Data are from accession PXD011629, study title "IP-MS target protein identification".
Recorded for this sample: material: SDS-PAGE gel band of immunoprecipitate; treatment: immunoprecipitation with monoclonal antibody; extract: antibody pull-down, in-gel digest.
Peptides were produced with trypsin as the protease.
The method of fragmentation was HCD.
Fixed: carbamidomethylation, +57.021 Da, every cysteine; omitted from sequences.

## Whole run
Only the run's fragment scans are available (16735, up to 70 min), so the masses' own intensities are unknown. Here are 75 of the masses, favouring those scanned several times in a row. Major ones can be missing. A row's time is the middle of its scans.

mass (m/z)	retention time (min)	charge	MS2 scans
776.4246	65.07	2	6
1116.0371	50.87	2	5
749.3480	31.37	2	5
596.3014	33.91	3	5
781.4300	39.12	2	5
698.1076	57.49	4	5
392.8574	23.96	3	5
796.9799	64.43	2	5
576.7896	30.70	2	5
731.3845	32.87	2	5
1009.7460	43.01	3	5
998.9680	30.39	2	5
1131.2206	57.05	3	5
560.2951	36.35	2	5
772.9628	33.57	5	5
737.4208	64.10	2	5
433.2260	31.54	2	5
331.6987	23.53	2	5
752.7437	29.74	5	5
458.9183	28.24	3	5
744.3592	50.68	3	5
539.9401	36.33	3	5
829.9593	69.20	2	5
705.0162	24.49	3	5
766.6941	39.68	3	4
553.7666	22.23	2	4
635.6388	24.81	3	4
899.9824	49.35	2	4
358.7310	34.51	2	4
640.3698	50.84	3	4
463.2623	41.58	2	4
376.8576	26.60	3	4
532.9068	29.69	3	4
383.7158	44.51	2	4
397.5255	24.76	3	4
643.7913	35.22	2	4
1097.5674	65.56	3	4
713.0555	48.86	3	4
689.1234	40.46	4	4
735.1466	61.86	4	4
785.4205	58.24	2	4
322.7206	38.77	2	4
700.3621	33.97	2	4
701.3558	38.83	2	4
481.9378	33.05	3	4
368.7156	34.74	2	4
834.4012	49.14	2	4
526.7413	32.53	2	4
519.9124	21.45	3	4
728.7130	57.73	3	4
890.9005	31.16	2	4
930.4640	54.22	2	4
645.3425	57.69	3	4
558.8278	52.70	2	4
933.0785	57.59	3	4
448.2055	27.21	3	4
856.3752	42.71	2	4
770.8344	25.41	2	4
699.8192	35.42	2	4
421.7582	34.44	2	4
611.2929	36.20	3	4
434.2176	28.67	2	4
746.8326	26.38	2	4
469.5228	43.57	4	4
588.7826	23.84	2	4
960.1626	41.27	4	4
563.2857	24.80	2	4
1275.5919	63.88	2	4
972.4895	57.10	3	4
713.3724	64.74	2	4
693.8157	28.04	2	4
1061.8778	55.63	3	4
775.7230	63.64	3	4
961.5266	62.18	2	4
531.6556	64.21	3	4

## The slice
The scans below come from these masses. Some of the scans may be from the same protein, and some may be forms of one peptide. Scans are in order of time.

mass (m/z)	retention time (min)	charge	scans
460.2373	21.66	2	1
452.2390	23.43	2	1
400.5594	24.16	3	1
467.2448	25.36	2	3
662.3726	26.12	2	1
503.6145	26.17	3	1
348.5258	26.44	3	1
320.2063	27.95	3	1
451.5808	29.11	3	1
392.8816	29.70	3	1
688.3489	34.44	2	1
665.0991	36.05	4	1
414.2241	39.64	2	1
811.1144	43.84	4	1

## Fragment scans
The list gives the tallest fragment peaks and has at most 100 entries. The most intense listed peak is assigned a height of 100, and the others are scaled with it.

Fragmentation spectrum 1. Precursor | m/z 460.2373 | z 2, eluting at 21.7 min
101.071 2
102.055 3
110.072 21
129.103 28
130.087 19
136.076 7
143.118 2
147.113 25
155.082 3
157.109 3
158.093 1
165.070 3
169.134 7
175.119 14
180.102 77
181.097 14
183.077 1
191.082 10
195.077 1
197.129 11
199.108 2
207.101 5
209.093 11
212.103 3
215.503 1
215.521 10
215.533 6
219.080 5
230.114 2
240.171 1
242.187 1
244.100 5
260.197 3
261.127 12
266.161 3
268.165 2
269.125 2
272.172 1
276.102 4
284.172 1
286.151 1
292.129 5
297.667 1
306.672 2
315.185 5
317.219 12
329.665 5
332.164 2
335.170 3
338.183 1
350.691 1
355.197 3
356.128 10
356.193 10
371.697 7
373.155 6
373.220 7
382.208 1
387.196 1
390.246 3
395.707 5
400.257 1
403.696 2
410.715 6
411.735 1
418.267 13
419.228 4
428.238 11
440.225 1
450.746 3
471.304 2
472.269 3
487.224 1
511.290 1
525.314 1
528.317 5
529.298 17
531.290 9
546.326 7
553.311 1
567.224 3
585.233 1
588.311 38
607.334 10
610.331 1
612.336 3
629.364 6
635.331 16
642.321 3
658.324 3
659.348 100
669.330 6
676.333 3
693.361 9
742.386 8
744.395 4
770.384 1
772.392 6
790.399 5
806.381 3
What each peak is: y1+ 175.119, y3+ 373.220, y5+ 531.290, y6+ 588.311, y7+ 659.348, y8+ 806.381, y8++ 403.696, b2+ 261.127, b3+ 332.164, y1-H2O+ 157.109, y1-NH3+ 158.093, y3-NH3+ 356.193, y7-NH3+ 642.321, y8-CH4SO+ 742.386, y8-CH4SO++ 371.697, b2-CH4SO+ 197.129, b3-CH4SO+ 268.165, precursor-CH4SO++ 428.238, internal M(+15.99)AG 276.102
Likeliest peptide: LM(+15.99)AGASPTR
Chance of being right: 0.99
Competing matches: none in contention
From: Sterol regulatory element-binding protein 1 (SREBF1, P36956, Homo sapiens) (or a close relative)

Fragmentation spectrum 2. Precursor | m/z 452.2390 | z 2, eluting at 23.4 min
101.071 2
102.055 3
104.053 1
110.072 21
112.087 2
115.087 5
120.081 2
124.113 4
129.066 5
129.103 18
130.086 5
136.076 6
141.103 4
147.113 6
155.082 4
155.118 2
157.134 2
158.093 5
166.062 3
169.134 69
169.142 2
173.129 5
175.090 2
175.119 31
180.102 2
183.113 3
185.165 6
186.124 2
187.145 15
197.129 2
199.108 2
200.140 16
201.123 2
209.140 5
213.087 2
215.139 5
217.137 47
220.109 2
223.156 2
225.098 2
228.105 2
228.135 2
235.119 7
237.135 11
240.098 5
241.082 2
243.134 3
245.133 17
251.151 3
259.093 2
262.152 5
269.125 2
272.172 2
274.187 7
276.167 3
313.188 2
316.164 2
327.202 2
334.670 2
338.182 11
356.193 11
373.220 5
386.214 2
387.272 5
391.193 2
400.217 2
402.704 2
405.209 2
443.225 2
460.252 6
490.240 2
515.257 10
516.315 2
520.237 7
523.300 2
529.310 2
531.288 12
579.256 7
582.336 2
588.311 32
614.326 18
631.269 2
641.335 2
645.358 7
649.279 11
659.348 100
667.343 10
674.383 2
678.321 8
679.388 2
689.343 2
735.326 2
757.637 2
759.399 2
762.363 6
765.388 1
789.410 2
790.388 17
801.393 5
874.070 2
Compared with scan 1, the neutral mass is about 16.00 Da lighter. Shared peaks include scan 1's y1+, y3+, y5+, y6+ and y7+. Moved by the same mass: that scan's b2+ to 245.133, y8+ to 790.388.
What each peak is: y1+ 175.119, y2+ 276.167, y3+ 373.220, y4+ 460.252, y5+ 531.288, y6+ 588.311, y7+ 659.348, y8+ 790.388, b2+ 245.133, y1-NH3+ 158.093, y3-NH3+ 356.193, y7-H2O+ 641.335, a2+ 217.137, immonium M 104.053, immonium R-NH3 112.087
Likeliest peptide: LMAGASPTR
Chance of being right: 0.99
Competing matches: none in contention
From: Sterol regulatory element-binding protein 1 (SREBF1, P36956, Homo sapiens) (or a close relative)

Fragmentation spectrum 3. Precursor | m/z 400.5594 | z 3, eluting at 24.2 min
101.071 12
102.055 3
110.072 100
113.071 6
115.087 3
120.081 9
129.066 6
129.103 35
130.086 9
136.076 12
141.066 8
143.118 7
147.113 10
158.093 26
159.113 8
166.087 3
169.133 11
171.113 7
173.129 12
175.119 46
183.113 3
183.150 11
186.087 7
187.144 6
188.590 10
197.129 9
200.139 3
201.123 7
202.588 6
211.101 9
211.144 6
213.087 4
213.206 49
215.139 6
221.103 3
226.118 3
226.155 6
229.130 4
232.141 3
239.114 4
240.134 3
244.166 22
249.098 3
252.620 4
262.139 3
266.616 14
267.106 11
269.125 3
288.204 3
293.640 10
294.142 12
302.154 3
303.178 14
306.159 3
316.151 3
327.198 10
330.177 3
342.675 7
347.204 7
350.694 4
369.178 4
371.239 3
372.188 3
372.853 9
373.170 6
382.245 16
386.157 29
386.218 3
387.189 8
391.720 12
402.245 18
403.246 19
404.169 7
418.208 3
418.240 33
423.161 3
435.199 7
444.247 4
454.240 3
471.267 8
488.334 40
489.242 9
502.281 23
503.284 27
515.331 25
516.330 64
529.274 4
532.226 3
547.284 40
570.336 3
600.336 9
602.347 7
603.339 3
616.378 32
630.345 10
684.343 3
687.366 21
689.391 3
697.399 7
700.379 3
What each peak is: y1+ 175.119, y3+ 347.204, y4+ 418.240, y5+ 547.284, y6+ 684.343, y6++ 342.675, b3+ 403.246, b4+ 516.330, b5++ 327.198, b6++ 391.720, y1-NH3+ 158.093, y2-NH3+ 229.130, y3-NH3+ 330.177, y5-H2O+ 529.274, b2-NH3++ 120.081, b3-NH3+ 386.218, a4+ 488.334, precursor++ 600.336, internal EATA 373.170, immonium E 102.055, immonium H 110.072
Likeliest peptide: RVFLHEATAR
Chance of being right: 0.99
Competing matches: none in contention
From: Sterol regulatory element-binding protein 1 (SREBF1, P36956, Homo sapiens)

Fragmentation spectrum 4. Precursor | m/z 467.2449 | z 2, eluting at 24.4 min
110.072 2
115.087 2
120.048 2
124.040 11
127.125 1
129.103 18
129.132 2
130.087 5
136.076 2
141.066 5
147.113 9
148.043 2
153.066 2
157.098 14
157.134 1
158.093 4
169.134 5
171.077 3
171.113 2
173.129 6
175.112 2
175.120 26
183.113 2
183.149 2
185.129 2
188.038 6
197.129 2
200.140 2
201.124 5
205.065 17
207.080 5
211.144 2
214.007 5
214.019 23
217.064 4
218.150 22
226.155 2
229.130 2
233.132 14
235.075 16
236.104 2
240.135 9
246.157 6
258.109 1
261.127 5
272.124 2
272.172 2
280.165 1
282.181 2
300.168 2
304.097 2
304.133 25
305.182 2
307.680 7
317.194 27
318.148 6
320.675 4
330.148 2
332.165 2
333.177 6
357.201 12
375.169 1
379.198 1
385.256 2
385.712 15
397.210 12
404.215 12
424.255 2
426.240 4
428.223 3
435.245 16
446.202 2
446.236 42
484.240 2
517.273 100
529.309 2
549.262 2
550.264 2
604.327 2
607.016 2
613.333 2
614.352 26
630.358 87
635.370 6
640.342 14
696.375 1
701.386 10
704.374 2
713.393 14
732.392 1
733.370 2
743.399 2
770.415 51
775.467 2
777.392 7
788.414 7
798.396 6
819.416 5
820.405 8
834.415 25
What each peak is: y1+ 175.120, y2+ 246.157, y3+ 317.194, y4+ 446.236, y5+ 517.273, y6+ 630.358, y7+ 777.392, y8+ 834.415, b2+ 157.098, b3+ 304.133, y1-NH3+ 158.093, y2-NH3+ 229.130, y3-NH3+ 300.168, y4-H2O+ 428.223, y6-NH3+ 613.333, y7-CH4SO+ 713.393, y8-CH4SO+ 770.415, b3-CH4SO+ 240.135, b5-CH4SO+ 424.255, a2+ 129.103, precursor-CH4SO++ 435.245, internal LA-CO 157.134, internal LA 185.129, internal GM(+15.99) 205.065, internal M(+15.99)L-CO 233.132, internal M(+15.99)L 261.127, internal AEA 272.124, internal GM(+15.99)L 318.148, internal M(+15.99)LA 332.165
Likeliest peptide: VGM(+15.99)LAEAAR
Chance of being right: 0.99
Competing matches: none in contention
From: Sterol regulatory element-binding protein 1 (SREBF1, P36956, Homo sapiens)

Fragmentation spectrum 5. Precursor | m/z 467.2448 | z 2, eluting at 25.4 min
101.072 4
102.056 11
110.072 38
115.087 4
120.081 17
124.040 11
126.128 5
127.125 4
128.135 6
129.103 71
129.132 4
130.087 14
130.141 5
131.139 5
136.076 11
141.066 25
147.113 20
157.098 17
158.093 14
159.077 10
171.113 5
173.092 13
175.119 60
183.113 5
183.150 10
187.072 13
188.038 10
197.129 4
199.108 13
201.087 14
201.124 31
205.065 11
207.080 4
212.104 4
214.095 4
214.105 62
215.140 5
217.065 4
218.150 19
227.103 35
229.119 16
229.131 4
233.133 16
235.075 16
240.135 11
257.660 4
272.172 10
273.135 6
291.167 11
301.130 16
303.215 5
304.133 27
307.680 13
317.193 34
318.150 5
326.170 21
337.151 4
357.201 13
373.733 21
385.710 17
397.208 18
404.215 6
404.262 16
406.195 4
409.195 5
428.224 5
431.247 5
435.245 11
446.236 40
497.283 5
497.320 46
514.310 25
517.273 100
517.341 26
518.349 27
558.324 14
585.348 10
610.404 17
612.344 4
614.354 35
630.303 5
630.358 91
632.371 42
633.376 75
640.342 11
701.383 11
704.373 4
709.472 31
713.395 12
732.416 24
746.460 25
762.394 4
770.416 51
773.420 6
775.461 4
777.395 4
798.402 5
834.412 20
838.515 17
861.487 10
The same precursor as scan 4. Shared peaks include scan 4's b3+, y1+, y3+, y4+, y5+, y6+, y7+ and y8+.
What each peak is: y1+ 175.119, y3+ 317.193, y4+ 446.236, y5+ 517.273, y6+ 630.358, y7+ 777.395, y8+ 834.412, b2+ 157.098, b3+ 304.133, y1-NH3+ 158.093, y2-NH3+ 229.131, y4-H2O+ 428.224, y6-H2O+ 612.344, y7-CH4SO+ 713.395, y8-CH4SO+ 770.416, y8-NH3++ 409.195, b3-CH4SO+ 240.135, a2+ 129.103, precursor-CH4SO++ 435.245, internal GM(+15.99)L 318.150, immonium E 102.056
Likeliest peptide: VGM(+15.99)LAEAAR
Chance of being right: 0.99
Competing matches: none in contention
From: Sterol regulatory element-binding protein 1 (SREBF1, P36956, Homo sapiens)

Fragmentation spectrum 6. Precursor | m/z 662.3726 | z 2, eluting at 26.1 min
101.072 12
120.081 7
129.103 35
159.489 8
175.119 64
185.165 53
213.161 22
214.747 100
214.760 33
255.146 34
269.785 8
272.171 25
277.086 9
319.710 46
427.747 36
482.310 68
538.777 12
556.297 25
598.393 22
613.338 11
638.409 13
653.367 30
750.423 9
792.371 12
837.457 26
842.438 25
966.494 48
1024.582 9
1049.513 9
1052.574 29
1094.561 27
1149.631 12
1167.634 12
What each peak is: y1+ 175.119, y2+ 272.171, y4+ 482.310, y5+ 638.409, y5++ 319.710, y7++ 427.747, y9++ 556.297, b2+ 213.161, b7+ 842.438, b9+ 1052.574, b10+ 1149.631, y2-NH3+ 255.146, y6-NH3+ 750.423, y7-NH3+ 837.457, y8-NH3+ 966.494, y9-NH3+ 1094.561, a2+ 185.165, a9+ 1024.582, precursor-H2O++ 653.367, immonium Q 101.072
Likeliest peptide: VLQESERPLPR
Chance of being right: 0.99
Competing matches: none in contention
From: Sterol regulatory element-binding protein 1 (SREBF1, P36956, Homo sapiens)

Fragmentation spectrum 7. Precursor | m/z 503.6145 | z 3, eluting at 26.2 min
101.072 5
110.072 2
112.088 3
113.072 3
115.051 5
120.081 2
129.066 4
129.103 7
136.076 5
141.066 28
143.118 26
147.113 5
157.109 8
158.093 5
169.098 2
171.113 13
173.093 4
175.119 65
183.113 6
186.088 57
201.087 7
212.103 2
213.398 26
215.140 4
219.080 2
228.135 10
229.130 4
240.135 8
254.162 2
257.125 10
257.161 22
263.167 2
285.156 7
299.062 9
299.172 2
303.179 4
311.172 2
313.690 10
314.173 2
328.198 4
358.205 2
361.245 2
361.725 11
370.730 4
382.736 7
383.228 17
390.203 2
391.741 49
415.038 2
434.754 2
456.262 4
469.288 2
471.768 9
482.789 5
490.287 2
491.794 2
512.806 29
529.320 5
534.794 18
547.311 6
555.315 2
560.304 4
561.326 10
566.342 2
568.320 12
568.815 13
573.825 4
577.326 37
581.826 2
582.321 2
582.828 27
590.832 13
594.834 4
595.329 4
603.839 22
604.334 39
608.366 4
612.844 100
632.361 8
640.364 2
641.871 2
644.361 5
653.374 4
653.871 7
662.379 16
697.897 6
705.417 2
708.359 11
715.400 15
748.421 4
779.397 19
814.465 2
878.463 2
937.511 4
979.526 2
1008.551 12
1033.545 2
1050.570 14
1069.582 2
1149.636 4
What each peak is: y1+ 175.119, y4+ 529.320, y6++ 391.741, y7++ 456.262, y8++ 512.806, y9++ 577.326, y10++ 612.844, y11++ 662.379, y12++ 697.897, b2+ 115.051, b3+ 186.088, b4+ 285.156, y1-H2O+ 157.109, y6-H2O++ 382.736, y6-NH3++ 383.228, y9-H2O++ 568.320, y9-NH3++ 568.815, y10-H2O++ 603.839, y10-NH3++ 604.334, y11-H2O++ 653.374, y11-NH3++ 653.871, a3+ 158.093, a4+ 257.161, internal GA-CO 101.072, internal GA 129.066, internal AV-CO 143.118, internal AV 171.113, internal AE-CO 173.093, internal AE 201.087, internal GAV 228.135, internal PR 254.162, internal GAVA 299.172, internal AEL 314.173, internal PRPTR 608.366, immonium R-NH3 112.088
Likeliest peptide: GGAVAELEPRPTRR
Chance of being right: 0.99
Competing matches: none in contention
From: Sterol regulatory element-binding protein 1 (SREBF1, P36956, Homo sapiens)

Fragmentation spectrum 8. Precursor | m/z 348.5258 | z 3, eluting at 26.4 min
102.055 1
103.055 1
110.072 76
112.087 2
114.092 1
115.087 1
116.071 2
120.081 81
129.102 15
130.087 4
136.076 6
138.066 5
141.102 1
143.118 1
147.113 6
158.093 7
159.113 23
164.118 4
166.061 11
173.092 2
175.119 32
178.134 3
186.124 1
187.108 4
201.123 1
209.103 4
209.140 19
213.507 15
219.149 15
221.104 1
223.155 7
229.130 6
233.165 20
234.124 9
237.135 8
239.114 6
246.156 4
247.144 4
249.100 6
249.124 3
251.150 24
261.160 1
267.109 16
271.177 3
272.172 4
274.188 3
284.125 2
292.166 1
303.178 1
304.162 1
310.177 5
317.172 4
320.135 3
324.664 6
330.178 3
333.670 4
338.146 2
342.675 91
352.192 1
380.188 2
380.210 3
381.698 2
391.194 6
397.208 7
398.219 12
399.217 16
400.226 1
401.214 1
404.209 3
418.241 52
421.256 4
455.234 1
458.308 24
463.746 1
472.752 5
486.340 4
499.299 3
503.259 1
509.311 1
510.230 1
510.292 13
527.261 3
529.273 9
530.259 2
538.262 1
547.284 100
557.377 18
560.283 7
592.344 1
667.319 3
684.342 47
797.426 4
Against scan 3, the neutral mass is about 156.10 Da lighter. Recurring here: scan 3's y1+, y4+, y5+, y6+ and y6++. Moved by the same mass: scan 3's b3+ to 247.144 (b2+ here).
What each peak is: y1+ 175.119, y2+ 246.156, y4+ 418.241, y5+ 547.284, y6+ 684.342, y6++ 342.675, y7+ 797.426, y7++ 399.217, y8++ 472.752, b2+ 247.144, y1-NH3+ 158.093, y3-NH3+ 330.178, y4-H2O+ 400.226, y4-NH3+ 401.214, y5-H2O+ 529.273, y5-NH3+ 530.259, y6-NH3+ 667.319, y6-H2O++ 333.670, y8-H2O++ 463.746, a2+ 219.149, internal AT 173.092, internal LH-CO 223.155, internal FL-CO 233.165, internal HE-CO 239.114, internal HE-H2O 249.100, internal LH 251.150, internal FL 261.160, internal HE 267.109, internal HEA-H2O 320.135, internal HEA 338.146, internal FLH 398.219, internal FLHE 527.261, immonium E 102.055, immonium H 110.072, immonium R-NH3 112.087, immonium F 120.081
Likeliest peptide: VFLHEATAR
Chance of being right: 0.99
Competing matches: none in contention
From: Sterol regulatory element-binding protein 1 (SREBF1, P36956, Homo sapiens)

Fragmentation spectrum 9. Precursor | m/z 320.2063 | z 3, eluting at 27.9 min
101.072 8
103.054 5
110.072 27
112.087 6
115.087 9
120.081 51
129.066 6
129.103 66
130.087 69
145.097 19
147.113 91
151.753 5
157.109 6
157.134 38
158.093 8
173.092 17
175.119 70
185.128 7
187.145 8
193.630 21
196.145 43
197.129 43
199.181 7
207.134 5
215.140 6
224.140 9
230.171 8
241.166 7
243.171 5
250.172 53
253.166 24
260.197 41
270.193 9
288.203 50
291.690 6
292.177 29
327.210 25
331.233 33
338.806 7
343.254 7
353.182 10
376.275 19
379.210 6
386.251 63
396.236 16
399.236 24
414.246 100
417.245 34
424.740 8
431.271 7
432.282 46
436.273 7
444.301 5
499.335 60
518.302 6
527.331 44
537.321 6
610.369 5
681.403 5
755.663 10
What each peak is: y1+ 147.113, y2+ 260.197, y3+ 331.233, y4+ 432.282, b2+ 270.193, b3+ 327.210, b4+ 414.246, b5+ 527.331, y1-H2O+ 129.103, y1-NH3+ 130.087, y2-NH3+ 243.171, b2-NH3+ 253.166, b4-H2O+ 396.236, b6-H2O+ 610.369, b7-H2O+ 681.403, a4+ 386.251, a5+ 499.335, immonium R-NH3 112.087
Likeliest peptide: LRGSLTAIK
Chance of being right: 0.99
Competing matches: none in contention
From: Mitochondrial import inner membrane translocase subunit Tim17-A (TIMM17A, Q99595, Homo sapiens)

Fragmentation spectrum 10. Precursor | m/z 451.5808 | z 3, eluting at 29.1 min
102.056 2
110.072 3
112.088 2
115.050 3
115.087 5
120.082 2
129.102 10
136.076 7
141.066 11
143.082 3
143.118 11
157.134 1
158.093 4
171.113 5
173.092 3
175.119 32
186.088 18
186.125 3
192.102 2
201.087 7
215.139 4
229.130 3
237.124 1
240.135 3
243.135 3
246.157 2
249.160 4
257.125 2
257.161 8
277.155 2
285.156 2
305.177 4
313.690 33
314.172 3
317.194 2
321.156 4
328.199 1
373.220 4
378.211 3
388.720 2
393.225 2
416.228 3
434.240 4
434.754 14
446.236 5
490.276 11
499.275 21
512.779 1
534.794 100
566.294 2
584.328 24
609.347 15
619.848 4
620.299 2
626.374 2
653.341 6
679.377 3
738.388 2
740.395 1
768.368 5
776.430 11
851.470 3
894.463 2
Against scan 7, the neutral mass is about 156.10 Da lighter. The peaks in common include scan 7's b2+, b3+, b4+ and y1+. Moved by the same mass, divided by the ion's charge: scan 7's y4+ to 373.220 (y3+ here), y6++ to 313.690 (y5++ here), y7++ to 378.211 (y6++ here), y8++ to 434.754 (y7++ here), y9++ to 499.275 (y8++ here).
What each peak is: y1+ 175.119, y3+ 373.220, y5+ 626.374, y5++ 313.690, y6++ 378.211, y7++ 434.754, y8++ 499.275, y9++ 534.794, y10++ 584.328, y11++ 619.848, b2+ 115.050, b3+ 186.088, b4+ 285.156, y5-NH3+ 609.347, y5-NH3++ 305.177, y6-NH3+ 738.388, y7-NH3+ 851.470, a3+ 158.093, a4+ 257.161, internal AV-CO 143.118, internal AV 171.113, internal AE-CO 173.092, internal AE 201.087, internal EL-CO 215.139, internal EL 243.135, internal AEL 314.172, immonium E 102.056, immonium R-NH3 112.088
Likeliest peptide: GGAVAELEPRPTR
Chance of being right: 0.99
Competing matches: none in contention
From: Sterol regulatory element-binding protein 1 (SREBF1, P36956, Homo sapiens)

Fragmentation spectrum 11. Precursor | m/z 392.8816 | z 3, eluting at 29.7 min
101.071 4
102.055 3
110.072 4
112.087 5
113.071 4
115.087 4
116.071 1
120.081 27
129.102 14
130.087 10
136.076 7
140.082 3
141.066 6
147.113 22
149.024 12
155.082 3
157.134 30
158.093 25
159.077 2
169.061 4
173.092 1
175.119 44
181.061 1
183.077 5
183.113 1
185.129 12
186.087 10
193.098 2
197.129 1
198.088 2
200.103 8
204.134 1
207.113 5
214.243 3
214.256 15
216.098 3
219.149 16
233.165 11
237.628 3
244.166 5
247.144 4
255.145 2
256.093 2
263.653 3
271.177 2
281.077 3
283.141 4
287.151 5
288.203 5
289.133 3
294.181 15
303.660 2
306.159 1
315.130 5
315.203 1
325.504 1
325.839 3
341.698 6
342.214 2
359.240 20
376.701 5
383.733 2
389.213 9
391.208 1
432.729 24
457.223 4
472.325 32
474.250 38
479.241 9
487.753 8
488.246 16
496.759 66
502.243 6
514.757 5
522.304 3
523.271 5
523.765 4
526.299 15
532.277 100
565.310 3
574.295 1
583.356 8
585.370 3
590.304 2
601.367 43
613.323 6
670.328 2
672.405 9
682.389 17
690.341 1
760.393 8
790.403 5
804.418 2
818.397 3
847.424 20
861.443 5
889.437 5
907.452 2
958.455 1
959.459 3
What each peak is: y1+ 175.119, y2+ 306.159, y4+ 474.250, y4++ 237.628, y6++ 389.213, y7++ 432.729, y8++ 496.759, y9++ 532.277, b2+ 185.129, y1-NH3+ 158.093, y2-NH3+ 289.133, y4-NH3+ 457.223, y5-NH3+ 613.323, y6-NH3+ 760.393, y7-NH3+ 847.424, y8-H2O++ 487.753, y8-NH3++ 488.246, y9-H2O++ 523.271, y9-NH3++ 523.765, a2+ 157.134, internal QS-H2O 198.088, internal AQ 200.103, internal QS 216.098, internal SFR 391.208, immonium Q 101.071, immonium R-NH3 112.087, immonium F 120.081
Likeliest peptide: LAQSFRPAMR
Chance of being right: 0.99
Competing matches: none in contention
From: Sterol regulatory element-binding protein 1 (SREBF1, P36956, Homo sapiens)
Looks chimeric with: NAEIALR [z=2] - b2+ 186.087, y2+ 288.203, b3+ 315.130, y3+ 359.240, y4+ 472.325, y5+ 601.367, y6+ 672.405

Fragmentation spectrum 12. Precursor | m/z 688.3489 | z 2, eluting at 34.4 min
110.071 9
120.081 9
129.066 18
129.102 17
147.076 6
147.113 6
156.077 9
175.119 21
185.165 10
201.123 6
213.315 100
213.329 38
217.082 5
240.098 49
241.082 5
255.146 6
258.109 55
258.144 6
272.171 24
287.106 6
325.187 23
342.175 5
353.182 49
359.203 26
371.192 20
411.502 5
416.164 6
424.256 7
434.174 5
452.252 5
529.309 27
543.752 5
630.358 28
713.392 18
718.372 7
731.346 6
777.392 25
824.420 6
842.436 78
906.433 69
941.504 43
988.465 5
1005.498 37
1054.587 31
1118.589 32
What each peak is: y1+ 175.119, y2+ 272.171, y3+ 359.203, y5+ 529.309, y6+ 630.358, y7+ 777.392, y8+ 906.433, y9+ 1005.498, y10+ 1118.589, b2+ 258.109, b3+ 371.192, y2-NH3+ 255.146, y3-NH3+ 342.175, y7-CH4SO+ 713.392, y8-CH4SO+ 842.436, y9-CH4SO+ 941.504, y10-CH4SO+ 1054.587, b2-H2O+ 240.098, b2-NH3+ 241.082, b3-H2O+ 353.182, b4-H2O+ 452.252, internal LS 201.123, internal GLS 258.144
Likeliest peptide: EQLVEM(+15.99)TGLSPR
Chance of being right: 0.99
Competing matches: none in contention
From: Insulin gene enhancer protein ISL-1 (ISL1, P61371, Homo sapiens) (or a close relative)

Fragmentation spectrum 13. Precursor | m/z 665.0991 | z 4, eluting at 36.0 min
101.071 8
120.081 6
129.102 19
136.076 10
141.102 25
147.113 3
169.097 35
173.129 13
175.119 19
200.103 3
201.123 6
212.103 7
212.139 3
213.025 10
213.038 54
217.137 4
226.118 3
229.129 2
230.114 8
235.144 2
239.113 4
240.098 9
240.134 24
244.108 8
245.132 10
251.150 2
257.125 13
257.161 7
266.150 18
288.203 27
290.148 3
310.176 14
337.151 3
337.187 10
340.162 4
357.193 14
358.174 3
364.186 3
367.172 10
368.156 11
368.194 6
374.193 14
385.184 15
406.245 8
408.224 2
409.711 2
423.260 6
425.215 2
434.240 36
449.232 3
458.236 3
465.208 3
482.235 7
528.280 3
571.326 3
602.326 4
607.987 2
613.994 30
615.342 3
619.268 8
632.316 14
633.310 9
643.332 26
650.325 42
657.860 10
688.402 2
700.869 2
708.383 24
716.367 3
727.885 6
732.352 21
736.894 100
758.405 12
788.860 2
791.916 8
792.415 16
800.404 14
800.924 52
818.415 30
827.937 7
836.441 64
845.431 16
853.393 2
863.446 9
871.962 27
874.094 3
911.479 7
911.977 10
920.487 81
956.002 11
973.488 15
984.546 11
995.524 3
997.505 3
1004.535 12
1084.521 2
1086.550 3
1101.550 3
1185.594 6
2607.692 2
What each peak is: y1+ 175.119, y2+ 288.203, y6+ 688.402, y9+ 984.546, y12++ 657.860, y13++ 708.383, y14++ 736.894, y15++ 800.924, y16++ 836.441, y17++ 871.962, y18++ 920.487, y18+++ 613.994, y19++ 956.002, y20++ 1004.535, y23+++ 758.405, b2+ 257.125, b3+ 385.184, b4+ 482.235, b6+ 650.325, b8+ 818.415, b12+ 1185.594, y14-H2O++ 727.885, y15-H2O++ 791.916, y15-NH3++ 792.415, y16-NH3++ 827.937, y17-NH3++ 863.446, y18-H2O++ 911.479, y18-NH3++ 911.977, y20-H2O++ 995.524, b2-H2O+ 239.113, b2-NH3+ 240.098, b3-H2O+ 367.172, b3-NH3+ 368.156, b4-NH3+ 465.208, b6-H2O+ 632.316, b8-H2O+ 800.404, a1+ 101.071, a2+ 229.129, internal PA-CO 141.102, internal PA 169.097, internal AQ 200.103, internal ASA-H2O 212.103, internal QP 226.118, internal ASA 230.114, internal APA 240.134, internal PPA 266.150, internal PAPA 337.187, internal AQGT 358.174, internal PAAQ 368.194, internal PAPAA 408.224, internal PAAQG 425.215, internal PPAPA 434.240
Likeliest peptide: QQQPPAPAPAAQGTSSRPQASALELR
Chance of being right: 0.99
Competing matches: none in contention
From: Sterol regulatory element-binding protein 1 (SREBF1, P36956, Homo sapiens)

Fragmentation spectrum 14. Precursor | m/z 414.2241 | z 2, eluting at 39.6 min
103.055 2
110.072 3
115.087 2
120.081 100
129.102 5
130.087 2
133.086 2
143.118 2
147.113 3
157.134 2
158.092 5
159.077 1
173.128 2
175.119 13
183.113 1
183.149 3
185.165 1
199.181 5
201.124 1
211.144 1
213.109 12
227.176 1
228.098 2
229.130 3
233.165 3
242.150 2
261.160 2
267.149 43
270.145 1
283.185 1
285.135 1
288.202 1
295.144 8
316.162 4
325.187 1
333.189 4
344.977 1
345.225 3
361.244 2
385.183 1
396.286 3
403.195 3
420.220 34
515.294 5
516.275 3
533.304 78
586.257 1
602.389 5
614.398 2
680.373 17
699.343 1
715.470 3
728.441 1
What each peak is: y1+ 175.119, y3+ 333.189, y4+ 420.220, y5+ 533.304, y6+ 680.373, b2+ 295.144, y1-NH3+ 158.092, y2-NH3+ 229.130, y3-NH3+ 316.162, y4-NH3+ 403.195, y5-H2O+ 515.294, y5-NH3+ 516.275, a2+ 267.149, internal SA 159.077, internal LS-CO 173.128, internal LS-H2O 183.113, internal LS 201.124, internal FL-CO 233.165, internal FL 261.160, immonium F 120.081
Likeliest peptide: FFLSSAR
Chance of being right: 0.99
Competing matches: none in contention
From: Sterol regulatory element-binding protein 1 (SREBF1, P36956, Homo sapiens)

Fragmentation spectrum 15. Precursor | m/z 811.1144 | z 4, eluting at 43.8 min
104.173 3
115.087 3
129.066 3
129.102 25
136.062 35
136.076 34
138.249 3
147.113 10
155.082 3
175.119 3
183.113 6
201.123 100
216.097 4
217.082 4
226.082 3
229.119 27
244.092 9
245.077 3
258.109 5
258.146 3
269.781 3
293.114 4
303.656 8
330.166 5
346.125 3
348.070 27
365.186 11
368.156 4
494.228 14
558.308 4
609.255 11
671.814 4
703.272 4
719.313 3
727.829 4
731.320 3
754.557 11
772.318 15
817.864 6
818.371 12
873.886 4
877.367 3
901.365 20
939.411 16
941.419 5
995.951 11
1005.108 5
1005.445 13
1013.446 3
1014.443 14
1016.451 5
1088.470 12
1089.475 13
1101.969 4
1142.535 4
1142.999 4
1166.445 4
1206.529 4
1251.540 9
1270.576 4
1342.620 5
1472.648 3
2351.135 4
What each peak is: no ion series assigned
Likeliest peptide: unassigned

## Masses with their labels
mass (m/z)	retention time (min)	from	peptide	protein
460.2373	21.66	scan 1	LM(+15.99)AGASPTR	SREBF1 (or a close relative)
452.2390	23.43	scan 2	LMAGASPTR	SREBF1 (or a close relative)
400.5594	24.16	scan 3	RVFLHEATAR	SREBF1
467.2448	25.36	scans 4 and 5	VGM(+15.99)LAEAAR	SREBF1
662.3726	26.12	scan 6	VLQESERPLPR	SREBF1
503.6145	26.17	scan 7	GGAVAELEPRPTRR	SREBF1
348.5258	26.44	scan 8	VFLHEATAR	SREBF1
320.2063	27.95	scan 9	LRGSLTAIK	TIMM17A
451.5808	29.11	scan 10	GGAVAELEPRPTR	SREBF1
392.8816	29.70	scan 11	LAQSFRPAMR	SREBF1
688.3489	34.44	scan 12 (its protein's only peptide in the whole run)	EQLVEM(+15.99)TGLSPR	ISL1 (or a close relative) (rests on one peptide)
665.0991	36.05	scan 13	QQQPPAPAPAAQGTSSRPQASALELR	SREBF1
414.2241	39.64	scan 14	FFLSSAR	SREBF1
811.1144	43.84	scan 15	unlabelled	-

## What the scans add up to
- Scans 1, 2, 3, 4, 5, 6, 7, 8, 10, 11, 13 and 14: 10 peptides of Sterol regulatory element-binding protein 1 (SREBF1, P36956, Homo sapiens). These scans cover residues 740-746, 907-917, 987-1012, 1024-1052, 1071-1084 and 1109-1117 of its 1147 residues. 1 of the peptides could also come from a close relative.